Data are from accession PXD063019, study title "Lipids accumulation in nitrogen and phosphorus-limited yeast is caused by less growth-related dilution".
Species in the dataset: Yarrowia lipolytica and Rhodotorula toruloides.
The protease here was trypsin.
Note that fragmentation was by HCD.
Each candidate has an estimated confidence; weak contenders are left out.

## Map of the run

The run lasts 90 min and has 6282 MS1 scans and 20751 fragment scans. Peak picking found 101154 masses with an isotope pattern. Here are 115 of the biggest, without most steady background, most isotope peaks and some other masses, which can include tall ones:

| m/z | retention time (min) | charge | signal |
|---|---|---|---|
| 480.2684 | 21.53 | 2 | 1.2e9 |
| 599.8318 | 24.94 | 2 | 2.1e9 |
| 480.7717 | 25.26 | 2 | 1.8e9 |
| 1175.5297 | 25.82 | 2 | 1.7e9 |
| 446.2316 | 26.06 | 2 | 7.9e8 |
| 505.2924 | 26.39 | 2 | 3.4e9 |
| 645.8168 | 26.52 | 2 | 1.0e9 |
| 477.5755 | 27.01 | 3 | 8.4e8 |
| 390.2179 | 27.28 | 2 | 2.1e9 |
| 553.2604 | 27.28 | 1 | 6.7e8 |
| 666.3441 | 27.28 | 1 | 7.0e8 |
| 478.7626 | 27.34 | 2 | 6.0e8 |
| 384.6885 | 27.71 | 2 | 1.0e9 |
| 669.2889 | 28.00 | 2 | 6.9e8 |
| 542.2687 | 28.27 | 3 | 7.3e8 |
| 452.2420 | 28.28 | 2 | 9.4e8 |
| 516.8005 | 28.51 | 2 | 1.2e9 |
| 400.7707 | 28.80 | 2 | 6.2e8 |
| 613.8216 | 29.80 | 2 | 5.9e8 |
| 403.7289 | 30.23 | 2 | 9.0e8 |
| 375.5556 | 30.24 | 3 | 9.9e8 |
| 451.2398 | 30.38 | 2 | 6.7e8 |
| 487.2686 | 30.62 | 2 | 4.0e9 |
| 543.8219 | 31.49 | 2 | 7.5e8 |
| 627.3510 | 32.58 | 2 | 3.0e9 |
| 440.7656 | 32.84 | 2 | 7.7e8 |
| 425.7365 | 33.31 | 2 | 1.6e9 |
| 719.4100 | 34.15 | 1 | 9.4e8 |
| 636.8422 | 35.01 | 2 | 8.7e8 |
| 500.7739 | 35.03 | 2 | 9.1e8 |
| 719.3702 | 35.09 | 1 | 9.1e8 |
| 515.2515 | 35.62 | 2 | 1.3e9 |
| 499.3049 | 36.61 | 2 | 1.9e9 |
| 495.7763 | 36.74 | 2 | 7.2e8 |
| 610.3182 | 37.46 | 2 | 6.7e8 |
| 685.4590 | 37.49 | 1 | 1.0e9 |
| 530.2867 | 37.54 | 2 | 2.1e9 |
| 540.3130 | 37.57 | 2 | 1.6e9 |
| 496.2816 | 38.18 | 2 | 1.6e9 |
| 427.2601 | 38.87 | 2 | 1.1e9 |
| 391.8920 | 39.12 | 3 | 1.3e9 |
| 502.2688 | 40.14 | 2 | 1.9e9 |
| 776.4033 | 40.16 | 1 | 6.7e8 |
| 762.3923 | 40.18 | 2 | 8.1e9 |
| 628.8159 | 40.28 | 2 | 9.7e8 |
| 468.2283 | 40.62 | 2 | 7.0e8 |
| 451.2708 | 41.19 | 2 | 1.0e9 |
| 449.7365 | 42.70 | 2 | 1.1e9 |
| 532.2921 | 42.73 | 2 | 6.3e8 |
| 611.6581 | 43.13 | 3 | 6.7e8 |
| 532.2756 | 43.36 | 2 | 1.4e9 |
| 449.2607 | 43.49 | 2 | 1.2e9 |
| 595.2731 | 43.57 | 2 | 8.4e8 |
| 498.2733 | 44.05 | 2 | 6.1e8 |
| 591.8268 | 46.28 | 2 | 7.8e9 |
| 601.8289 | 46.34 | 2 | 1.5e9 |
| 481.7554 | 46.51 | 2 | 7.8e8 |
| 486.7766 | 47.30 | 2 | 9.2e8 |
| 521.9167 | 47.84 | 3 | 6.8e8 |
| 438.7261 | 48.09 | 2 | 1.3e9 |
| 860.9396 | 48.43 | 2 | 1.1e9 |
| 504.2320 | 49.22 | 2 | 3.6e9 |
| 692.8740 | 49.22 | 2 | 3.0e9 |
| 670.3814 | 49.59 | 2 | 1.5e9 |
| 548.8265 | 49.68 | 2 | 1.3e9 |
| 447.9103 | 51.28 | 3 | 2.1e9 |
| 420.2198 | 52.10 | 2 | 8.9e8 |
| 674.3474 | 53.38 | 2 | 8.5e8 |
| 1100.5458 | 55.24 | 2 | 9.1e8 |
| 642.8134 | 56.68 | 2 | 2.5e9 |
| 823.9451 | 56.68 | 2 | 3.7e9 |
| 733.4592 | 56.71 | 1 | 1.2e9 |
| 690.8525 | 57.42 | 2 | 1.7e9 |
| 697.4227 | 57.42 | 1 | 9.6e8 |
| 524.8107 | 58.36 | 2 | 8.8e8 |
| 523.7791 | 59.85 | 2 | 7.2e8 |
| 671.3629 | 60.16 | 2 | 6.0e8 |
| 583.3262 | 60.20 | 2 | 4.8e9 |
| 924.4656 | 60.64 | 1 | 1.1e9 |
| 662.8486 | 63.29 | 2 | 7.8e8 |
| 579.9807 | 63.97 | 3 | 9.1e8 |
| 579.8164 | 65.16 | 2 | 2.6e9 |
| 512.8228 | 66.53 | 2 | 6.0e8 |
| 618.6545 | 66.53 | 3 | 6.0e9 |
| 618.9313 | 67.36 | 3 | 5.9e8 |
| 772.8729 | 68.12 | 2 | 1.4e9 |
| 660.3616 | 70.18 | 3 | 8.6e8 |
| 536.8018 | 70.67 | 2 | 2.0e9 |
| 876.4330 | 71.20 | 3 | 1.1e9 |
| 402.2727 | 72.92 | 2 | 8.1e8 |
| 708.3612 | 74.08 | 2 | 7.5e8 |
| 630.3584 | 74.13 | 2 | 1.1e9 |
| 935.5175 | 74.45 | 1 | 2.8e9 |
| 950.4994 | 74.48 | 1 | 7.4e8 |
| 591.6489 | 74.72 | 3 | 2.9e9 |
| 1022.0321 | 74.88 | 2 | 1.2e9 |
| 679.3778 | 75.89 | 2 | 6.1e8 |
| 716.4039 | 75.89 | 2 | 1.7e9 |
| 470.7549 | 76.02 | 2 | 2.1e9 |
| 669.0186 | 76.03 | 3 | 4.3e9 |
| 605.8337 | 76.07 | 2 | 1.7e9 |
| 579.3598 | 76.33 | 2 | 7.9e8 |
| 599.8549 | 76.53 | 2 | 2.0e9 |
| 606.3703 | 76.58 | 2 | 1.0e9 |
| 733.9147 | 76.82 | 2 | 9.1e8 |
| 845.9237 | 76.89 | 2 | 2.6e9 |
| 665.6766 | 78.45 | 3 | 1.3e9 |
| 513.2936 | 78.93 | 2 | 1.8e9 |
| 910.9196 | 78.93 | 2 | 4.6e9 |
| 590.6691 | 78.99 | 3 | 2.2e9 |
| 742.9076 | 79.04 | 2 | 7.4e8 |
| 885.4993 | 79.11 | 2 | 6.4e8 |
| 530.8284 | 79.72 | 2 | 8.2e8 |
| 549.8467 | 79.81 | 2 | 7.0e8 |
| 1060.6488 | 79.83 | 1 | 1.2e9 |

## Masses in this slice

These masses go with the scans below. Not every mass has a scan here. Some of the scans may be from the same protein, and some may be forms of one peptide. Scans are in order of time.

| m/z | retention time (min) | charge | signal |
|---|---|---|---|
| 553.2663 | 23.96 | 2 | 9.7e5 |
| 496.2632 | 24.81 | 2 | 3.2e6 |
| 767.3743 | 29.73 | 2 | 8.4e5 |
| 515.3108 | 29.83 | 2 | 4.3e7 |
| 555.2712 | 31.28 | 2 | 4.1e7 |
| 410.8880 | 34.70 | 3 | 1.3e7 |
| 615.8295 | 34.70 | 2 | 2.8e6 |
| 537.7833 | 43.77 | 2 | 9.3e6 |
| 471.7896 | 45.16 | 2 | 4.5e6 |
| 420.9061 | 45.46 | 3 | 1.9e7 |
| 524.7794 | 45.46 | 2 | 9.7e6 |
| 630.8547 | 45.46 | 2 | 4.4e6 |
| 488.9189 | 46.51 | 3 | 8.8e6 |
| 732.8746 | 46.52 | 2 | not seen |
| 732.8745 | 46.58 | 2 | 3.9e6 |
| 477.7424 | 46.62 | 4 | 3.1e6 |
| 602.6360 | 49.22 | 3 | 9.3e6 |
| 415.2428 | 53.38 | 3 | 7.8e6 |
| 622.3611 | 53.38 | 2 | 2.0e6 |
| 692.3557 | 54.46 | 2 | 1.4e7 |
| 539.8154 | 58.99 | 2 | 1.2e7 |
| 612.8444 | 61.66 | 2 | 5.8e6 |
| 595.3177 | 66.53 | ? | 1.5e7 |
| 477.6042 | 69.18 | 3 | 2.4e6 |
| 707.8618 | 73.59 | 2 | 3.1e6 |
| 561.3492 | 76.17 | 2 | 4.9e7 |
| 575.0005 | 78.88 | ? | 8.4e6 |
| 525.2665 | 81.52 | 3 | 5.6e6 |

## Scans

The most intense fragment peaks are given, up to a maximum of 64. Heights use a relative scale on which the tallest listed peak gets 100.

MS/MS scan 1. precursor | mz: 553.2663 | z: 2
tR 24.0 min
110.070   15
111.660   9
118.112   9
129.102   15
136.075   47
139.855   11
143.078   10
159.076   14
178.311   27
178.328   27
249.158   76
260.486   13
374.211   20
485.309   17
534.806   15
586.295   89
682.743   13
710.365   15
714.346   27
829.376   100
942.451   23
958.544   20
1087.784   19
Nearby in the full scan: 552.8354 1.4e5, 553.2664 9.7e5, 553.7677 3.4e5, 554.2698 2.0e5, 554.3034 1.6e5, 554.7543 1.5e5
Peaks accounted for: imm Y (136.075) | a2 (249.158) | y3 (374.211) | y5 (586.295) | y6 (714.346) | y7 (829.376) | y8 (942.451)
Match: YLDQPN[Deamidated]AQR
How sure: 0.95
Protein: Acetyltransferase (FGENESH: predicted gene_10.114, A0A0K3CQF1)

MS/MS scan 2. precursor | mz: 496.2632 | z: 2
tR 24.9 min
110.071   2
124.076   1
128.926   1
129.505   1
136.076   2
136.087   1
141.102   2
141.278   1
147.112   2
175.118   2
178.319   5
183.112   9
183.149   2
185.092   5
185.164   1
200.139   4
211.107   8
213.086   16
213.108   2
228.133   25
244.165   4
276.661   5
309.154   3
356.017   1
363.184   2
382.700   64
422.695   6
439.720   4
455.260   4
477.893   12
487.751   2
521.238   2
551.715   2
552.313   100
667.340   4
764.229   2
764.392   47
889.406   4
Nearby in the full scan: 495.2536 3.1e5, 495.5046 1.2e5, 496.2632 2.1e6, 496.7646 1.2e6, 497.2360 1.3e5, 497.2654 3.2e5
Peaks accounted for: y1 (147.112) | int(PD-CO) (185.092) | a2 (200.139) | b2-NH3 (211.107) | int(PD) (213.086) | b2 (228.133) | y2 (244.165) | y5++ (276.661) | int(PPN) (309.154) | y7++ (382.700) | y8++ (439.720) | y4 (455.260) | prec-NH3++ (487.751) | int(PDPPN) (521.238) | y5 (552.313) | y6 (667.340) | y7 (764.392)
Match: INPDPPNPK
How sure: 0.99
Protein: BY PROTMAP: gi|342320983|gb|EGU12921.1| putative Nucleoside-diphosphate-sugar epimerase [Rhodotorula glutinis ATCC 204091] (FGENESH: predicted gene_5.413, A0A0K3CEL5)

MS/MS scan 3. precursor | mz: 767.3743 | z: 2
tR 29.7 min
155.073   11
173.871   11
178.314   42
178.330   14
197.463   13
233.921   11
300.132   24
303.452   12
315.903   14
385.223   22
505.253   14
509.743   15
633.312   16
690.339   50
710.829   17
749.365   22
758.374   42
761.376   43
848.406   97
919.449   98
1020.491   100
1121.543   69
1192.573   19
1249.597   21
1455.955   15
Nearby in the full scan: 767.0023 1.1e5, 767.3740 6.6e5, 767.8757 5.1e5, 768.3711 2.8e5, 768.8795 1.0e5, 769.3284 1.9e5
Peaks accounted for: y5 (505.253) | y7 (633.312) | y8 (690.339) | y18++ (710.829) | prec-H2O++ (758.374) | y9 (761.376) | y10 (848.406) | y11 (919.449) | y12 (1020.491) | y13 (1121.543) | y14 (1192.573) | y15 (1249.597)
Match: IGGGGATTASAGGAAGMAR
How sure: 0.99
Protein: protein-tyrosine-phosphatase (FGENESH: predicted gene_5.616, A0A0K3CFA7)

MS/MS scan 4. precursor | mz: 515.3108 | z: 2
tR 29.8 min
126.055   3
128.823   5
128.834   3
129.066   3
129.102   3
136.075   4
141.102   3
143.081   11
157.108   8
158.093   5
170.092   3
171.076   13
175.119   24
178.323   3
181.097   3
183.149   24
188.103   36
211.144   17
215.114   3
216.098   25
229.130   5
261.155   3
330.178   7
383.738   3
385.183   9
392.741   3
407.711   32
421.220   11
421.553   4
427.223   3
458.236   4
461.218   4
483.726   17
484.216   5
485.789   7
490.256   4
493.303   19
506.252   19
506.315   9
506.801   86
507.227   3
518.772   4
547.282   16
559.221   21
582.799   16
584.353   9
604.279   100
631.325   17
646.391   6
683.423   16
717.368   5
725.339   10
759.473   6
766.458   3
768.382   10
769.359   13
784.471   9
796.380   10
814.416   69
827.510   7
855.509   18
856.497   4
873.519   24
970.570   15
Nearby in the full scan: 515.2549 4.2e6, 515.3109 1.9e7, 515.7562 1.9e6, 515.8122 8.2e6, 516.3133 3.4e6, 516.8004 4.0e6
Peaks accounted for: y1-H2O (157.108) | y1-NH3 (158.093) | y1 (175.119) | y2-NH3 (229.130) | y3-NH3 (330.178) | b7-H2O++ (383.738) | b7++ (392.741) | prec-NH3++ (506.801) | b5 (584.353) | y6 (646.391) | b6 (683.423) | y7 (759.473) | b7-H2O (766.458) | b7 (784.471) | a8 (827.510) | b8 (855.509) | y8-NH3 (856.497) | y8 (873.519)
Match: RNISLVTAR
How sure: 0.99
Protein: BY PROTMAP: gi|342320437|gb|EGU12377.1| Transducin family protein/WD-40 repeat family protein [Rhodotorula glutinis ATCC 204091] (FGENESH: predicted gene_7.357, A0A0K3CLM5)

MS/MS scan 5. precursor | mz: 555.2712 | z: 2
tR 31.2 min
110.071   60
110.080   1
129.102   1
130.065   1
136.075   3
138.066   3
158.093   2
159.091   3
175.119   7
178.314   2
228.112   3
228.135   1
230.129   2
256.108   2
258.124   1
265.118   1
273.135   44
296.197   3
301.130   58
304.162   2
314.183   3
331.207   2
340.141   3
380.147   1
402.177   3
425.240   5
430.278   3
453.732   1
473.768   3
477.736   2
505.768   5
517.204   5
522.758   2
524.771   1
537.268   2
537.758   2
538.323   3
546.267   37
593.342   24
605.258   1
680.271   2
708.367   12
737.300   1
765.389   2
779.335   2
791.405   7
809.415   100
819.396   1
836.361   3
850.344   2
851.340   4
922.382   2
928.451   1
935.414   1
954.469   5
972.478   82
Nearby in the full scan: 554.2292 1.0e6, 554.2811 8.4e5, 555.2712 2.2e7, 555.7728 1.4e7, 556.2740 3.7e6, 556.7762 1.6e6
Peaks accounted for: imm H (110.071) | imm Y (136.075) | y1-NH3 (158.093) | y1 (175.119) | int(YT) (265.118) | a2 (273.135) | b2 (301.130) | y3-NH3 (314.183) | y3 (331.207) | int(YTD) (380.147) | b3 (402.177) | y4 (430.278) | y8-H2O++ (477.736) | b4 (517.204) | prec-H2O++ (546.267) | y5 (593.342) | b5 (680.271) | y6 (708.367) | b6 (779.335) | y7-H2O (791.405) | y7 (809.415) | b7 (836.361) | y8-H2O (954.469) | y8 (972.478)
Match: HYTDYVGVR
How sure: 0.99
Protein: Acetyltransferase (FGENESH: predicted gene_10.114, A0A0K3CQF1)

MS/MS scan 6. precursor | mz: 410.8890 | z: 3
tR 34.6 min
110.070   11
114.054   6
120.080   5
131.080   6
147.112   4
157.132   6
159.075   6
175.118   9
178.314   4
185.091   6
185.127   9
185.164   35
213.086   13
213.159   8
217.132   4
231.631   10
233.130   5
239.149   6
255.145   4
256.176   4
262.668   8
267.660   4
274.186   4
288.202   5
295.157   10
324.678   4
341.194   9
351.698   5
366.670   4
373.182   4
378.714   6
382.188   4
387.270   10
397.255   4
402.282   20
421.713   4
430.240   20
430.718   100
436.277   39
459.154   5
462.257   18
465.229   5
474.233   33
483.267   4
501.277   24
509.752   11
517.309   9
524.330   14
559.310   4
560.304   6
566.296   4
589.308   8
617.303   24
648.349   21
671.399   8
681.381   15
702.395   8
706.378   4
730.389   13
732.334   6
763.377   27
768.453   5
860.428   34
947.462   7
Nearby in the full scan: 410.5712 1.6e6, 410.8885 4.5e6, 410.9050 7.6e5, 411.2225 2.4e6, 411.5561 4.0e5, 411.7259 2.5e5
Peaks accounted for: int(AS-CO) (131.080) | y1 (147.112) | int(LA-CO) (157.132) | int(AS) (159.075) | int(SP) (185.091) | int(LA) (185.127) | a2 (185.164) | int(PD) (213.086) | b2 (213.159) | int(VR) (256.176) | y5++ (324.678) | y6-H2O++ (373.182) | y6++ (382.188) | y3 (402.282) | y7-H2O++ (421.713) | y7++ (430.718) | int(PDMD) (459.154) | y8-H2O++ (465.229) | y8++ (474.233) | y9++ (509.752) | y4 (517.309) | y10++ (566.296) | y5 (648.349) | y6 (763.377) | y7 (860.428) | y8 (947.462)
Match: VLASPDMDVRK
How sure: 0.99
Protein: Coatomer subunit beta (FGENESH: predicted gene_17.7, A0A0K3CQN5)

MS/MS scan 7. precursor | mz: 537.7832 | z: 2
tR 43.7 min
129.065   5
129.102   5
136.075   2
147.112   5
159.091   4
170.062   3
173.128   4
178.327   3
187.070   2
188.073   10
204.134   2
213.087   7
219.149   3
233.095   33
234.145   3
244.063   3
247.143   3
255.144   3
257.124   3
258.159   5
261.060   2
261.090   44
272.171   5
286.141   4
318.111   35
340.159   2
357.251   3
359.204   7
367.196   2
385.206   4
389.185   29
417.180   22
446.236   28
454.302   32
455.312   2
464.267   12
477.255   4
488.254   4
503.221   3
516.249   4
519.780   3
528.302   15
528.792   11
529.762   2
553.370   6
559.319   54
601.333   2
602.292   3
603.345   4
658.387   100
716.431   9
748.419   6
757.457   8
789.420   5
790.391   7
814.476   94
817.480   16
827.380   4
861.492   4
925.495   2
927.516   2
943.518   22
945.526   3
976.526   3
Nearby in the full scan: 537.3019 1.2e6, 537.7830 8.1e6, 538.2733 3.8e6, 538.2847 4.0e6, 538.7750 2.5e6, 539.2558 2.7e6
Peaks accounted for: int(EG) (187.070) | a2 (233.095) | y2-NH3 (255.144) | b2 (261.090) | y2 (272.171) | int(EGV) (286.141) | b3 (318.111) | y3 (359.204) | int(EGVV) (385.206) | a4 (389.185) | b4 (417.180) | y4 (446.236) | a5 (488.254) | b5 (516.249) | y5 (559.319) | y6 (658.387) | y7 (757.457) | y8 (814.476) | y9 (943.518)
Match: MEGVVLSSPR
How sure: 0.99
Protein: protein-tyrosine-phosphatase (FGENESH: predicted gene_5.616, A0A0K3CFA7)
Further peaks fit a co-eluting peptide: GAQTYVPPLK, charge 2, m/z 537.30; its peaks: b2 (129.065) | y1 (147.112) | b3 (257.124) | y3 (357.251) | y4 (454.302) | y5 (553.370) | y6 (716.431) | y7 (817.480)

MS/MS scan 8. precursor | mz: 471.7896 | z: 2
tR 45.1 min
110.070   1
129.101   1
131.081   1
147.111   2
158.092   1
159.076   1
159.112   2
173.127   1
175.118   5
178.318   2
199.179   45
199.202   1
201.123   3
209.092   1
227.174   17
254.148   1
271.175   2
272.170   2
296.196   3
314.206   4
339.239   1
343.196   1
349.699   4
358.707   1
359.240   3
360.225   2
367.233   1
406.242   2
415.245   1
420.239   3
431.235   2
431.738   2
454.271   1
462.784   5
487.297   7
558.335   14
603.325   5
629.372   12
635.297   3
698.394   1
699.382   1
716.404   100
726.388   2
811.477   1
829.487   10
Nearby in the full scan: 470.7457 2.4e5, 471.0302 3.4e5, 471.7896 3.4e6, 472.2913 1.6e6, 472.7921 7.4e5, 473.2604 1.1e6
Peaks accounted for: int(SA-CO) (131.081) | y1-NH3 (158.092) | int(SA) (159.076) | int(LS-CO) (173.127) | y1 (175.118) | a2 (199.179) | int(LS) (201.123) | b2 (227.174) | y2-NH3 (271.175) | b3-H2O (296.196) | b3 (314.206) | int(LSAA) (343.196) | y7-H2O++ (349.699) | y7++ (358.707) | y3 (359.240) | b4-H2O (367.233) | y8-H2O++ (406.242) | y8++ (415.245) | prec-H2O++ (462.784) | y4 (487.297) | y5 (558.335) | y6 (629.372) | y7-H2O (698.394) | y7-NH3 (699.382) | y7 (716.404) | y8-H2O (811.477) | y8 (829.487)
Match: LLSAAQALR
How sure: 0.99
Protein: Acetyltransferase (FGENESH: predicted gene_10.114, A0A0K3CQF1)

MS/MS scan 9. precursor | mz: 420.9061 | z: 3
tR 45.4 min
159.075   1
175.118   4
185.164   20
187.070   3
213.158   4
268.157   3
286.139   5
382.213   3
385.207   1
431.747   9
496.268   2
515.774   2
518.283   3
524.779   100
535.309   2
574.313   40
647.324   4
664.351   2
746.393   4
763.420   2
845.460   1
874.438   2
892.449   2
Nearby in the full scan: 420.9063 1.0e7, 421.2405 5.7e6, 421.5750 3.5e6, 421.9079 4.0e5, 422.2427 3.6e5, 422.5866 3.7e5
Peaks accounted for: int(GE-CO) (159.075) | y1 (175.118) | a2 (185.164) | int(GE) (187.070) | b2 (213.158) | y4++ (268.157) | int(VGE) (286.139) | y6++ (382.213) | int(VGEV) (385.207) | y7++ (431.747) | y8++ (496.268) | y9-H2O++ (515.774) | y4-NH3 (518.283) | y9++ (524.779) | y4 (535.309) | y10++ (574.313) | y5-NH3 (647.324) | y5 (664.351) | y6-NH3 (746.393) | y6 (763.420) | y7-NH3 (845.460)
Match: IVGEVVEGFRR
How sure: 0.99
Protein: Acetyltransferase (FGENESH: predicted gene_10.114, A0A0K3CQF1)

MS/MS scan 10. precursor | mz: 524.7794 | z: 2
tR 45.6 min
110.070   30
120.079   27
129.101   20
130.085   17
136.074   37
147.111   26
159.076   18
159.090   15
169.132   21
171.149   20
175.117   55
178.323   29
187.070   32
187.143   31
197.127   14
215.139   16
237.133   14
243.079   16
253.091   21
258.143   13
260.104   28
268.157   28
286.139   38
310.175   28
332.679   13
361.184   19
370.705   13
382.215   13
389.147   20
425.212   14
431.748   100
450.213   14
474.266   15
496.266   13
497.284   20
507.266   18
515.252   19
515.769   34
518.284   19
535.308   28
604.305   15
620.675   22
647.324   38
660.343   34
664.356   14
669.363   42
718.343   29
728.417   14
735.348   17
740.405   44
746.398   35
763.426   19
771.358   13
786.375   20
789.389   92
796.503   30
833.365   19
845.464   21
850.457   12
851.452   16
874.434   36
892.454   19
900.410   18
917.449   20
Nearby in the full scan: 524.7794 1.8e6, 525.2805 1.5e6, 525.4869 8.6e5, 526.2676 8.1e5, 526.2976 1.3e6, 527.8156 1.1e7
Against scan 9, the neutral mass is about 212.15 Da lighter. The two peak together, so the shorter may have broken off the longer in the ion source. The peaks in common include that scan's y1, y4, y4++, y5, y6, y6++, y7++ and y8++.
Peaks accounted for: imm F (120.079) | a2 (159.076) | y1 (175.117) | b2 (187.070) | a3 (258.143) | y4++ (268.157) | b3 (286.139) | y5++ (332.679) | y6++ (382.215) | y7++ (431.748) | y8++ (496.266) | prec-H2O++ (515.769) | y4-NH3 (518.284) | y4 (535.308) | y5-NH3 (647.324) | y5 (664.356) | b7 (718.343) | y6-NH3 (746.398) | y6 (763.426) | y7-NH3 (845.464) | b8 (874.434)
Match: GEVVEGFRR
How sure: 0.99
Protein: Acetyltransferase (FGENESH: predicted gene_10.114, A0A0K3CQF1)

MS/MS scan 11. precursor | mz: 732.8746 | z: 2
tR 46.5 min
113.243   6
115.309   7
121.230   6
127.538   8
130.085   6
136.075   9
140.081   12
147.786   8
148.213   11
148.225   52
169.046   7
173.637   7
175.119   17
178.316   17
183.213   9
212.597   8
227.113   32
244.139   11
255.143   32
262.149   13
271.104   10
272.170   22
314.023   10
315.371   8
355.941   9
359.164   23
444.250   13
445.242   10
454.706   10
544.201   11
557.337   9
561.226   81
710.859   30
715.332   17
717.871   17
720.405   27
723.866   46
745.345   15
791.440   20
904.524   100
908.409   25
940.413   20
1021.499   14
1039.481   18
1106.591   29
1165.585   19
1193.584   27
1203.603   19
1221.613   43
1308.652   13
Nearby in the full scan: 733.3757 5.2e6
Peaks accounted for: imm Y (136.075) | y1 (175.119) | b2-NH3 (227.113) | b2 (244.139) | y2-NH3 (255.143) | y2 (272.170) | b3 (359.164) | y4 (444.250) | b8++ (454.706) | b5-NH3 (544.201) | y5 (557.337) | b5 (561.226) | y6 (720.405) | prec-H2O++ (723.866) | b7 (745.345) | y7 (791.440) | y8 (904.524) | b8 (908.409) | b9 (1021.499) | y10 (1106.591) | a11 (1165.585) | b11 (1193.584) | y11-H2O (1203.603) | y11 (1221.613)
Match: SRDSDLAYLTAPR
How sure: 0.99
Protein: Proteophosphoglycan ppg4 (FGENESH: predicted gene_18.64, A0A0K3CS38)

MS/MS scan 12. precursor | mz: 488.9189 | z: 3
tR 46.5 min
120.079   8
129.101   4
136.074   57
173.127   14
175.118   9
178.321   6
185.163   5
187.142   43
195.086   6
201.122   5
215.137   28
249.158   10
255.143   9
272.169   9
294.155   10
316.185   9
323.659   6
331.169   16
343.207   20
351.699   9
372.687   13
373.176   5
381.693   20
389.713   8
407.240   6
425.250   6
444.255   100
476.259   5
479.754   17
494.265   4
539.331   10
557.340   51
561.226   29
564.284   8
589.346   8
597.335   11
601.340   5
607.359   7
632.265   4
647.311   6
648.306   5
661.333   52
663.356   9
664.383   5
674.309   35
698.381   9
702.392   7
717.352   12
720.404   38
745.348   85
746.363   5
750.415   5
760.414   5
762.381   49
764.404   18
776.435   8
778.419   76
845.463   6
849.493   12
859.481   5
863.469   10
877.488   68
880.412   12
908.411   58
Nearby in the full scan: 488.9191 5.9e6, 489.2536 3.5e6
Same neutral mass as scan 11, in a different charge state and at about the same time. The peaks in common include that scan's b5, b7, b8, y1, y2, y4, y5 and y6.
Peaks accounted for: imm Y (136.074) | y1 (175.118) | int(LT-CO) (187.142) | int(LT) (215.137) | y2-NH3 (255.143) | y2 (272.169) | a3 (331.169) | y3 (343.207) | y6-H2O++ (351.699) | b7++ (373.176) | y4 (444.255) | y5-H2O (539.331) | y5 (557.340) | b5 (561.226) | b6 (674.309) | y6-H2O (702.392) | a7 (717.352) | y6 (720.404) | b7 (745.348) | a8 (880.412) | b8 (908.411)
Match: SRDSDLAYLTAPR
How sure: 0.99
Protein: Proteophosphoglycan ppg4 (FGENESH: predicted gene_18.64, A0A0K3CS38)

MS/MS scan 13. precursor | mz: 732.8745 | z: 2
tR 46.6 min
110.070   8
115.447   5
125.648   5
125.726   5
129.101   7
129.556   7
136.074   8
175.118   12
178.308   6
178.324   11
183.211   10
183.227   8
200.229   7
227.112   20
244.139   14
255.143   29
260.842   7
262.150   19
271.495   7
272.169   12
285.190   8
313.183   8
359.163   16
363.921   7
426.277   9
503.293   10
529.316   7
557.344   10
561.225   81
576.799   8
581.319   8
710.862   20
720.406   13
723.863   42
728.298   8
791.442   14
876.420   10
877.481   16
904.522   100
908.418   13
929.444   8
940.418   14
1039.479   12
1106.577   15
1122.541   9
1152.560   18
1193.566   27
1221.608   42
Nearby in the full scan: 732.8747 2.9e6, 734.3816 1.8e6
The same precursor as scan 11 and at about the same time. Shared peaks include scan 11's y1, y2, y5, y6, y7, y8, y10 and y11.
Peaks accounted for: imm Y (136.074) | y1 (175.118) | b2-NH3 (227.112) | b2 (244.139) | y2-NH3 (255.143) | y2 (272.169) | b3 (359.163) | y5 (557.344) | b5 (561.225) | y6 (720.406) | prec-H2O++ (723.863) | y7 (791.442) | y8 (904.522) | b8 (908.418) | y10 (1106.577) | b10 (1122.541) | b11 (1193.566) | y11 (1221.608)
Match: SRDSDLAYLTAPR
How sure: 0.99
Protein: Proteophosphoglycan ppg4 (FGENESH: predicted gene_18.64, A0A0K3CS38)

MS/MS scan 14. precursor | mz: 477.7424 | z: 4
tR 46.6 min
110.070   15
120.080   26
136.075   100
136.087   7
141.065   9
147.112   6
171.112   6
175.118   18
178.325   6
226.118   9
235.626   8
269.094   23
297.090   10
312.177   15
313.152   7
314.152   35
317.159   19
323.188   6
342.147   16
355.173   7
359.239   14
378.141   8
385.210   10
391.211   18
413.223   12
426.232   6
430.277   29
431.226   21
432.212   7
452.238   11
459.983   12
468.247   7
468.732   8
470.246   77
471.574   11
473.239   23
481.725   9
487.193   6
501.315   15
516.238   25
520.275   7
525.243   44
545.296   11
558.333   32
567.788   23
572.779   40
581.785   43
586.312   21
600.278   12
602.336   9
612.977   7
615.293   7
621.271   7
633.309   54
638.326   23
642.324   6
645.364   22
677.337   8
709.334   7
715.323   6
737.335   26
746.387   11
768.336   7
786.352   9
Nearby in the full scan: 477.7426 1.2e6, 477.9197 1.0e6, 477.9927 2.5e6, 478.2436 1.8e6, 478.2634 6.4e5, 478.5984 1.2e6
Peaks accounted for: imm H (110.070) | imm Y (136.075) | y1 (175.118) | int(PQ) (226.118) | y4++ (235.626) | y2 (312.177) | int(PQS) (313.152) | y5++ (317.159) | y10+++ (391.211) | y3 (413.223) | int(PQSL) (426.232) | y14++++ (431.226) | y4-H2O (452.238) | y15++++ (459.983) | y4 (470.246) | prec-H2O++++ (473.239) | b8++ (481.725) | b4 (487.193) | b9-H2O++ (516.238) | y13+++ (520.275) | b9++ (525.243) | b10-H2O++ (572.779) | b10++ (581.785) | y10++ (586.312) | b5 (600.278) | y15+++ (612.977) | y5-H2O (615.293) | y5 (633.309) | b11++ (638.326) | b6 (737.335) | y6 (746.387)
Match: ADYHLHPQSLLYGTHR
How sure: 0.99
Protein: protein-tyrosine-phosphatase (FGENESH: predicted gene_5.616, A0A0K3CFA7)

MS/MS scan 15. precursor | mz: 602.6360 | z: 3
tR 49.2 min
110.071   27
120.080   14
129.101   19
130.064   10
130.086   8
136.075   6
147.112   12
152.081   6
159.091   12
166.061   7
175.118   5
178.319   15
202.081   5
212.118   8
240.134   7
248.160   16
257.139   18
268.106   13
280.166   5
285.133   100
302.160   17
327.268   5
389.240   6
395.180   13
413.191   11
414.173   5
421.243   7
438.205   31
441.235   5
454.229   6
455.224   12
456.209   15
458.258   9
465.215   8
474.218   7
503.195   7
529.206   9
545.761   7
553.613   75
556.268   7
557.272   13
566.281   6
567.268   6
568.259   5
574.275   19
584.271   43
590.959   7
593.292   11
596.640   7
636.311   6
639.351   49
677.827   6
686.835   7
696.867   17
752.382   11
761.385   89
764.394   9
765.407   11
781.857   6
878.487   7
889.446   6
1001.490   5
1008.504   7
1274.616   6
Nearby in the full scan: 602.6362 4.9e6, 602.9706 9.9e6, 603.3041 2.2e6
Peaks accounted for: imm H (110.071) | imm F (120.080) | y1-H2O (129.101) | y1-NH3 (130.086) | imm Y (136.075) | y1 (147.112) | imm W (159.091) | y2 (248.160) | a2 (257.139) | b2 (285.133) | b3 (414.173) | b4 (529.206) | y14+++ (553.613) | prec-H2O+++ (596.640) | b11++ (636.311) | y11++ (639.351) | b12-H2O++ (677.827) | b12++ (686.835) | y12++ (696.867) | y13-H2O++ (752.382) | y13++ (761.385) | y9 (1008.504)
Match: FHEDLRPGYVGTWTK
How sure: 0.99
Protein: BY PROTMAP: gi|472587780|gb|EMS25276.1| chromatin assembly factor 1 subunit A [Rhodosporidium toruloides NP11] gi|647398840|emb|CDR43074.1| RHTO0S07e07866g1_1 [Rhodosporidium toruloides] (FGENESH: predicted gene_7.257, A0A0K3CLD5)

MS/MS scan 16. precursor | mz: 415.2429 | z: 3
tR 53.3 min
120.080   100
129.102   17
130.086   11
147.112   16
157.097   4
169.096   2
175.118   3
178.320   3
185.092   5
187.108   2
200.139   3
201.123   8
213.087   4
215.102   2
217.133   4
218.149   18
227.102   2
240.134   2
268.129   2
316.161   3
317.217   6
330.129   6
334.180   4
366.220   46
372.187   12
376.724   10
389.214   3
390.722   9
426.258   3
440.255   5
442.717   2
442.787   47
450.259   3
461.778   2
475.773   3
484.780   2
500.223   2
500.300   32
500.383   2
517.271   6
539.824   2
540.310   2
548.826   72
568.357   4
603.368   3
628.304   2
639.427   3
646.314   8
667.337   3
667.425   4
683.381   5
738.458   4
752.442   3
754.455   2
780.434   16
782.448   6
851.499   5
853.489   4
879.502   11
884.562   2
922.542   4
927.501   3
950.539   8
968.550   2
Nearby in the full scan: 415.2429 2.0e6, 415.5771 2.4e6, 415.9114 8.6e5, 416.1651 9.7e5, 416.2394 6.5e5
Peaks accounted for: imm F (120.080) | y1-H2O (129.102) | y1-NH3 (130.086) | y1 (147.112) | int(PD-CO) (185.092) | y2-H2O (200.139) | y2-NH3 (201.123) | int(PD) (213.087) | a2 (217.133) | y2 (218.149) | y3 (317.217) | y10+++ (366.220) | y8++ (442.787) | y9++ (500.300) | y10-H2O++ (539.824) | y10++ (548.826) | y7-NH3 (754.455) | y8 (884.562) | b8 (927.501)
Match: FPDLRQGIVAK
How sure: 0.99
Protein: Coatomer subunit beta (FGENESH: predicted gene_17.7, A0A0K3CQN5)

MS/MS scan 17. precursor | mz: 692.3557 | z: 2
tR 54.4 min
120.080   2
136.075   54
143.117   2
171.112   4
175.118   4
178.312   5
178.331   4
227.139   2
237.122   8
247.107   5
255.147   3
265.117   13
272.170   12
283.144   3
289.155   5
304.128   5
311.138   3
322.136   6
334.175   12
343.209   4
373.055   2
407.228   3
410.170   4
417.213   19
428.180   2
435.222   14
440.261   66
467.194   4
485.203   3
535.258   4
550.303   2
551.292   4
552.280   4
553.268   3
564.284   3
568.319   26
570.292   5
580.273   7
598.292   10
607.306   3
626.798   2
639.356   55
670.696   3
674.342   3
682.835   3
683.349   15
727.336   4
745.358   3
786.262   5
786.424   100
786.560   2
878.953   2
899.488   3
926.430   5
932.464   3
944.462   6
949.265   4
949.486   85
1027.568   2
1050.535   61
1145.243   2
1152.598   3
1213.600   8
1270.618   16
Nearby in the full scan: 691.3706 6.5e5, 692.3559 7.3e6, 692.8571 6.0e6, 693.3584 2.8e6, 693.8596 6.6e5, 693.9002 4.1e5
Peaks accounted for: imm F (120.080) | imm Y (136.075) | a2 (143.117) | b2 (171.112) | y1 (175.118) | int(YT-CO) (237.122) | int(YT-H2O) (247.107) | y2-NH3 (255.147) | int(YT) (265.117) | y2 (272.170) | int(YF-CO) (283.144) | int(GYT-H2O) (304.128) | int(YF) (311.138) | int(GYT) (322.136) | b3 (334.175) | y3 (343.209) | a4 (407.228) | int(YTY-H2O) (410.170) | b4-H2O (417.213) | int(YTY) (428.180) | b4 (435.222) | y4 (440.261) | int(GYTY) (485.203) | y5-NH3 (551.292) | y5 (568.319) | b5-H2O (580.273) | y10++ (607.306) | y6 (639.356) | prec-H2O++ (683.349) | b6 (745.358) | y7 (786.424) | b8-H2O (926.430) | y8-NH3 (932.464) | y8 (949.486) | y9 (1050.535) | y10 (1213.600) | y11 (1270.618)
Match: LGYTYFAQPAPR
How sure: 0.99
Protein: protein-tyrosine-phosphatase (FGENESH: predicted gene_5.616, A0A0K3CFA7)

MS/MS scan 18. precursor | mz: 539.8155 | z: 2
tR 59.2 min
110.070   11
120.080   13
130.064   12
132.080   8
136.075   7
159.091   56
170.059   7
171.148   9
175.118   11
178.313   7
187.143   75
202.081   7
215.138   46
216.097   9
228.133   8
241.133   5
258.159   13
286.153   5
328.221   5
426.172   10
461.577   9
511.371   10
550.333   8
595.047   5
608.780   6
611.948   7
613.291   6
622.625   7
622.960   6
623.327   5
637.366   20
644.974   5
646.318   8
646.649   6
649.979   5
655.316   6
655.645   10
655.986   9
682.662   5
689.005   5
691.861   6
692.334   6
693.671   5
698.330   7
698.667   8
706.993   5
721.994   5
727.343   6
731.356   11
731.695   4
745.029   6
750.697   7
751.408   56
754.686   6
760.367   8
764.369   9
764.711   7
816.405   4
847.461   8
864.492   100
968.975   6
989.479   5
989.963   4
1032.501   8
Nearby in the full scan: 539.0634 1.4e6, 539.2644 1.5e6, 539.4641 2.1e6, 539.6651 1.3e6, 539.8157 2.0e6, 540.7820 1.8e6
Peaks accounted for: imm Y (136.075) | y1 (175.118) | a2 (187.143) | int(NS) (202.081) | b2 (215.138) | int(LN) (228.133) | b3 (328.221) | y4 (550.333) | y5 (637.366) | y6 (751.408) | y7-NH3 (847.461) | y7 (864.492)
Match: TLLNSYVIR
How sure: 0.99
Protein: BY PROTMAP: gi|472587058|gb|EMS24557.1| tubulin-tyrosine ligase [Rhodosporidium toruloides NP11] gi|647394757|emb|CDR35991.1| RHTO0S01e11716g1_1 [Rhodosporidium toruloides] (FGENESH: predicted gene_2.376, A0A0K3CDV9)

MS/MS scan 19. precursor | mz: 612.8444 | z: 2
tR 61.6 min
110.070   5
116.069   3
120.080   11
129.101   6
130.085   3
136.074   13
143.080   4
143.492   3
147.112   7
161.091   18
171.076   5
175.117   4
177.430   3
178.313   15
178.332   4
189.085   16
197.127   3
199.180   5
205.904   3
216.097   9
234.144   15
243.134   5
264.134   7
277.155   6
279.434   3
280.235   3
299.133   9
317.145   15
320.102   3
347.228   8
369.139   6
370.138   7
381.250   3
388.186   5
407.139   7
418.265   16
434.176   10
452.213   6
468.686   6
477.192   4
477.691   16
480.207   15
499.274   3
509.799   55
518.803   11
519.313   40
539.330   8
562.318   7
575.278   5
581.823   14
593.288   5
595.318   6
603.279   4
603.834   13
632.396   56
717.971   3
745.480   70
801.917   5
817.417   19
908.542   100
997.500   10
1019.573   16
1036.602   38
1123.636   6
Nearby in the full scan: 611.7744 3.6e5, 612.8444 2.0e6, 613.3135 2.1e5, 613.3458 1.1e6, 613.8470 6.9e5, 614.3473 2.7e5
Peaks accounted for: y1-H2O (129.101) | y1-NH3 (130.085) | imm Y (136.074) | y1 (147.112) | a2 (161.091) | b2-H2O (171.076) | b2 (189.085) | int(SQ) (216.097) | y2 (234.144) | int(YL) (277.155) | b3-H2O (299.133) | b3 (317.145) | y3 (347.228) | y4 (418.265) | a4 (452.213) | b4 (480.207) | y9-H2O++ (509.799) | y9++ (518.803) | y5 (519.313) | y10++ (562.318) | b5-H2O (575.278) | b5 (593.288) | prec-H2O++ (603.834) | y6 (632.396) | y7 (745.480) | y8 (908.542) | y9-NH3 (1019.573) | y9 (1036.602) | y10 (1123.636)
Match: TSQYLLTALSK
How sure: 0.99
Protein: Acetyltransferase (FGENESH: predicted gene_10.114, A0A0K3CQF1)

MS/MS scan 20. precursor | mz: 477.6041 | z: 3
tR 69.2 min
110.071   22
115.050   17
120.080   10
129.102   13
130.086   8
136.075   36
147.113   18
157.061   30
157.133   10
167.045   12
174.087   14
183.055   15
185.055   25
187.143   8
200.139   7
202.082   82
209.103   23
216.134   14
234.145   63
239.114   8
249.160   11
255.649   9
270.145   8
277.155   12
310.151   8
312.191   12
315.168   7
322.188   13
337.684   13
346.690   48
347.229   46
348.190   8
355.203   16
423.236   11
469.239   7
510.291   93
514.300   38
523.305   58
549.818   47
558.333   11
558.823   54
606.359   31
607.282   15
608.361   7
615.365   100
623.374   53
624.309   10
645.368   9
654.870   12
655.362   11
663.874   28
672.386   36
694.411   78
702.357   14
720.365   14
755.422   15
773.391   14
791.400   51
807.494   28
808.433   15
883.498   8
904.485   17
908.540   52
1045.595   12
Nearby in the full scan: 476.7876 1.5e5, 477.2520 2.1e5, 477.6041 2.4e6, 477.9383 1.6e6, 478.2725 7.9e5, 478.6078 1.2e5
Peaks accounted for: imm H (110.071) | y1-H2O (129.102) | y1-NH3 (130.086) | imm Y (136.075) | y1 (147.113) | a2 (174.087) | b2-NH3 (185.055) | b2 (202.082) | int(AH) (209.103) | y2-H2O (216.134) | y2 (234.145) | int(HT) (239.114) | int(LY-CO) (249.160) | y4++ (255.649) | int(LY) (277.155) | int(AHT) (310.151) | y5++ (312.191) | b3 (315.168) | int(LAH) (322.188) | y3 (347.229) | int(ALY) (348.190) | int(LAHT) (423.236) | y4 (510.291) | y9-H2O++ (514.300) | y9++ (523.305) | y10-H2O++ (549.818) | y10++ (558.823) | b6-NH3 (607.282) | y11++ (615.365) | y5 (623.374) | b6 (624.309) | y12-NH3++ (663.874) | y12++ (672.386) | y6 (694.411) | b7-NH3 (720.365) | b8-NH3 (791.400) | y7 (807.494) | b8 (808.433) | b9-NH3 (904.485) | y8 (908.540) | y9 (1045.595)
Match: SNLAHTIALYLSK
How sure: 0.99
Protein: BY PROTMAP: gi|472587058|gb|EMS24557.1| tubulin-tyrosine ligase [Rhodosporidium toruloides NP11] gi|647394757|emb|CDR35991.1| RHTO0S01e11716g1_1 [Rhodosporidium toruloides] (FGENESH: predicted gene_2.376, A0A0K3CDV9)

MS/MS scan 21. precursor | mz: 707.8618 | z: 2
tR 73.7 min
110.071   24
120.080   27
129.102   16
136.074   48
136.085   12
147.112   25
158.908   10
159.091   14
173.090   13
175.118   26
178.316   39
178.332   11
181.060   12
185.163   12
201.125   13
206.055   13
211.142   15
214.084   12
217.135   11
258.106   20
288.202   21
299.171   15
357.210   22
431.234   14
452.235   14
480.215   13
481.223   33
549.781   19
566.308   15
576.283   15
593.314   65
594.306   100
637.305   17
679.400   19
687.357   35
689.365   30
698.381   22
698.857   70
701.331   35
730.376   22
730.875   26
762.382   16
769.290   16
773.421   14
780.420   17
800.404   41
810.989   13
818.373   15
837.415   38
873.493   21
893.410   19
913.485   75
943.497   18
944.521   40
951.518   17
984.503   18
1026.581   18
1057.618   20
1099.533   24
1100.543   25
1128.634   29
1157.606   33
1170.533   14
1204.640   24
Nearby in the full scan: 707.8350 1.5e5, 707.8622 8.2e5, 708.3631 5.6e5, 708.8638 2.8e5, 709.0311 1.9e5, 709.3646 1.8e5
Peaks accounted for: y1 (175.118) | b2 (258.106) | y2 (288.202) | int(NAI) (299.171) | prec-H2O++ (698.857) | y5 (701.331) | y6 (800.404) | y7 (913.485) | y8 (1026.581) | y9 (1157.606)
Match: QEMILVC[Nethylmaleimide]NAIR
How sure: 0.90
Protein: Coatomer subunit beta (FGENESH: predicted gene_17.7, A0A0K3CQN5)

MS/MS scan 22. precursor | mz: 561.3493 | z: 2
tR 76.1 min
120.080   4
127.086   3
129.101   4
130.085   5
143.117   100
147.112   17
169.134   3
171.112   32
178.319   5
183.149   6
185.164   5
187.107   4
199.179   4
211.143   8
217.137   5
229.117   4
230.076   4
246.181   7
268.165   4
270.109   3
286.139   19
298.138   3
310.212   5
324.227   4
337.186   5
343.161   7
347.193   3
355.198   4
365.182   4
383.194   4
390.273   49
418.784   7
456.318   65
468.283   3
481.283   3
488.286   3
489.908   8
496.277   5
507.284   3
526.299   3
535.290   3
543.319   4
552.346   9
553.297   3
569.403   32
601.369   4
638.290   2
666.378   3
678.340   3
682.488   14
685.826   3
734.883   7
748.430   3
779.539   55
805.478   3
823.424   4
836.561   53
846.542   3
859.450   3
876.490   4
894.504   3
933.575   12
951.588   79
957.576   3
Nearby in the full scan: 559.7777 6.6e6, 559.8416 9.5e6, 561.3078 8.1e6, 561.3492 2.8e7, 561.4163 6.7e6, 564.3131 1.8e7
Peaks accounted for: y1-H2O (129.101) | y1-NH3 (130.085) | a2 (143.117) | y1 (147.112) | b2 (171.112) | int(PI-CO) (183.149) | int(PI) (211.143) | int(LD) (229.117) | y2 (246.181) | int(GPI) (268.165) | int(DGP) (270.109) | b3 (286.139) | int(PLV) (310.212) | int(PIL) (324.227) | b4 (343.161) | int(LDGP) (383.194) | y7++ (390.273) | y8++ (418.784) | y4 (456.318) | b6-H2O (535.290) | prec-H2O++ (552.346) | b6 (553.297) | y5 (569.403) | b7 (666.378) | y6 (682.488) | y7 (779.539) | y8 (836.561) | y9-H2O (933.575) | y9 (951.588) | b10-H2O (957.576)
Match: GLDGPILPLVK
How sure: 0.99
Protein: BY PROTMAP: gi|472587780|gb|EMS25276.1| chromatin assembly factor 1 subunit A [Rhodosporidium toruloides NP11] gi|647398840|emb|CDR43074.1| RHTO0S07e07866g1_1 [Rhodosporidium toruloides] (FGENESH: predicted gene_7.257, A0A0K3CLD5)

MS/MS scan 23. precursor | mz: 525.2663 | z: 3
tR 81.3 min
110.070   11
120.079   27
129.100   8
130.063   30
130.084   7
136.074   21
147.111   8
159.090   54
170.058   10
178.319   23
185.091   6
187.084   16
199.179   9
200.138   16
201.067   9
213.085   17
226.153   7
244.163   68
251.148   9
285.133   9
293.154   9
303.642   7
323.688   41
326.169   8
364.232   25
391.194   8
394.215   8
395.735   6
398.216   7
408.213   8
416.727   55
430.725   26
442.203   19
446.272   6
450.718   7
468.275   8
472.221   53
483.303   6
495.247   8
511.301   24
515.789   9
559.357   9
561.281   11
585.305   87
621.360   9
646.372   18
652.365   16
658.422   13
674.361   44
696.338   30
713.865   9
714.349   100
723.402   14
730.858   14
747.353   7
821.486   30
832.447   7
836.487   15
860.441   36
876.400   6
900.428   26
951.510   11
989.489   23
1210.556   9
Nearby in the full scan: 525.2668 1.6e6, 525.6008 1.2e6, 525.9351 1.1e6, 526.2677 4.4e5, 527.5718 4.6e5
Peaks accounted for: imm H (110.070) | imm F (120.079) | y1-H2O (129.100) | y1-NH3 (130.084) | imm Y (136.074) | y1 (147.111) | imm W (159.090) | a2 (199.179) | y2-H2O (226.153) | y2 (244.163) | int(LH) (251.148) | int(HF) (285.133) | y4++ (293.154) | b3 (364.232) | int(LHF) (398.216) | b6++ (430.725) | y6-NH3++ (442.203) | y6++ (450.718) | y3 (472.221) | a4 (483.303) | b7++ (495.247) | b4 (511.301) | int(LHFY) (561.281) | y4 (585.305) | a5 (646.372) | b5 (674.361) | y5-H2O (696.338) | y5 (714.349) | y10++ (730.858) | a6 (832.447) | b6 (860.441) | y6 (900.428) | b7 (989.489) | y8 (1210.556)
Match: LLHFYWEIC[Nethylmaleimide]PK
How sure: 0.99
Protein: Coatomer subunit beta (FGENESH: predicted gene_17.7, A0A0K3CQN5)

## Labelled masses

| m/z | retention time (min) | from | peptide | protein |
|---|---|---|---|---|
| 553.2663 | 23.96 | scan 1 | YLDQPN[Deamidated]AQR | Acetyltransferase (A0A0K3CQF1) |
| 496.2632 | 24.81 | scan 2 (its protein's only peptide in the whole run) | INPDPPNPK | BY PROTMAP: gi|342320983|gb|EGU12921.1| putative Nucleoside-diphosphate-sugar epimerase [Rhodotorula glutinis ATCC 204091] (A0A0K3CEL5) (rests on one peptide) |
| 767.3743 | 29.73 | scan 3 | IGGGGATTASAGGAAGMAR | protein-tyrosine-phosphatase (A0A0K3CFA7) |
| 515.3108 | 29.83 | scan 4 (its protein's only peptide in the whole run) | RNISLVTAR | BY PROTMAP: gi|342320437|gb|EGU12377.1| Transducin family protein/WD-40 repeat family protein [Rhodotorula glutinis ATCC 204091] (A0A0K3CLM5) (rests on one peptide) |
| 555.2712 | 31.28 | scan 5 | HYTDYVGVR | Acetyltransferase (A0A0K3CQF1) |
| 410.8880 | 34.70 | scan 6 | VLASPDMDVRK | Coatomer subunit beta (A0A0K3CQN5) |
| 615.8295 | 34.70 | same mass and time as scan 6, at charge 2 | VLASPDMDVRK | Coatomer subunit beta (A0A0K3CQN5) |
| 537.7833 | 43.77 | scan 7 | MEGVVLSSPR | protein-tyrosine-phosphatase (A0A0K3CFA7) |
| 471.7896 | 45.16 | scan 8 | LLSAAQALR | Acetyltransferase (A0A0K3CQF1) |
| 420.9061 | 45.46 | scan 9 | IVGEVVEGFRR | Acetyltransferase (A0A0K3CQF1) |
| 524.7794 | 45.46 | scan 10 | GEVVEGFRR | Acetyltransferase (A0A0K3CQF1) |
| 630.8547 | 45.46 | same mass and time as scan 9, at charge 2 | IVGEVVEGFRR | Acetyltransferase (A0A0K3CQF1) |
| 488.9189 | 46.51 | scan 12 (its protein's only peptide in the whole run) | SRDSDLAYLTAPR | Proteophosphoglycan ppg4 (A0A0K3CS38) (rests on one peptide) |
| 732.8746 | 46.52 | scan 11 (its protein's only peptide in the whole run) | SRDSDLAYLTAPR | Proteophosphoglycan ppg4 (A0A0K3CS38) (rests on one peptide) |
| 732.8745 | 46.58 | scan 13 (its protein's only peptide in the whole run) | SRDSDLAYLTAPR | Proteophosphoglycan ppg4 (A0A0K3CS38) (rests on one peptide) |
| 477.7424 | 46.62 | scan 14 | ADYHLHPQSLLYGTHR | protein-tyrosine-phosphatase (A0A0K3CFA7) |
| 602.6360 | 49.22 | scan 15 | FHEDLRPGYVGTWTK | BY PROTMAP: gi|472587780|gb|EMS25276.1| chromatin assembly factor 1 subunit A [Rhodosporidium toruloides NP11] gi|647398840|emb|CDR43074.1| RHTO0S07e07866g1_1 [Rhodosporidium toruloides] (A0A0K3CLD5) |
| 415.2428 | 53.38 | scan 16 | FPDLRQGIVAK | Coatomer subunit beta (A0A0K3CQN5) |
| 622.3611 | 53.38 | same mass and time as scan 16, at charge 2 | FPDLRQGIVAK | Coatomer subunit beta (A0A0K3CQN5) |
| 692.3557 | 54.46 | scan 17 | LGYTYFAQPAPR | protein-tyrosine-phosphatase (A0A0K3CFA7) |
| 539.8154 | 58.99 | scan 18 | TLLNSYVIR | BY PROTMAP: gi|472587058|gb|EMS24557.1| tubulin-tyrosine ligase [Rhodosporidium toruloides NP11] gi|647394757|emb|CDR35991.1| RHTO0S01e11716g1_1 [Rhodosporidium toruloides] (A0A0K3CDV9) |
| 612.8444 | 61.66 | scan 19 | TSQYLLTALSK | Acetyltransferase (A0A0K3CQF1) |
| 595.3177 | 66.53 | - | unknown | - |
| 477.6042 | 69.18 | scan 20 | SNLAHTIALYLSK | BY PROTMAP: gi|472587058|gb|EMS24557.1| tubulin-tyrosine ligase [Rhodosporidium toruloides NP11] gi|647394757|emb|CDR35991.1| RHTO0S01e11716g1_1 [Rhodosporidium toruloides] (A0A0K3CDV9) |
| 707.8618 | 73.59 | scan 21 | QEMILVC[Nethylmaleimide]NAIR | Coatomer subunit beta (A0A0K3CQN5) |
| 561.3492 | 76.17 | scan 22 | GLDGPILPLVK | BY PROTMAP: gi|472587780|gb|EMS25276.1| chromatin assembly factor 1 subunit A [Rhodosporidium toruloides NP11] gi|647398840|emb|CDR43074.1| RHTO0S07e07866g1_1 [Rhodosporidium toruloides] (A0A0K3CLD5) |
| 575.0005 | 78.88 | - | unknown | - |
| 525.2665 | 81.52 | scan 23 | LLHFYWEIC[Nethylmaleimide]PK | Coatomer subunit beta (A0A0K3CQN5) |

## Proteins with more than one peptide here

- Scans 1, 5, 8, 9, 10 and 19: 6 peptides of Acetyltransferase (FGENESH: predicted gene_10.114, A0A0K3CQF1). These scans cover residues 37-45, 159-167, 348-358, 383-393 and 772-780 of its 948 residues.
- Scans 3, 7, 14 and 17: 4 peptides of protein-tyrosine-phosphatase (FGENESH: predicted gene_5.616, A0A0K3CFA7). These scans cover residues 97-108, 228-243, 550-559 and 674-692 of its 823 residues.
- Scans 6, 16, 21 and 23: 4 peptides of Coatomer subunit beta (FGENESH: predicted gene_17.7, A0A0K3CQN5). These scans cover residues 81-91, 100-110, 332-342 and 434-444 of its 977 residues.
- Scans 15 and 22: 2 peptides of BY PROTMAP: gi|472587780|gb|EMS25276.1| chromatin assembly factor 1 subunit A [Rhodosporidium toruloides NP11] gi|647398840|emb|CDR43074.1| RHTO0S07e07866g1_1 [Rhodosporidium toruloides] (FGENESH: predicted gene_7.257, A0A0K3CLD5). These scans cover residues 602-616 and 749-759 of its 935 residues.
- Scans 18 and 20: 2 peptides of BY PROTMAP: gi|472587058|gb|EMS24557.1| tubulin-tyrosine ligase [Rhodosporidium toruloides NP11] gi|647394757|emb|CDR35991.1| RHTO0S01e11716g1_1 [Rhodosporidium toruloides] (FGENESH: predicted gene_2.376, A0A0K3CDV9). These scans cover residues 72-80 and 87-99 of its 465 residues.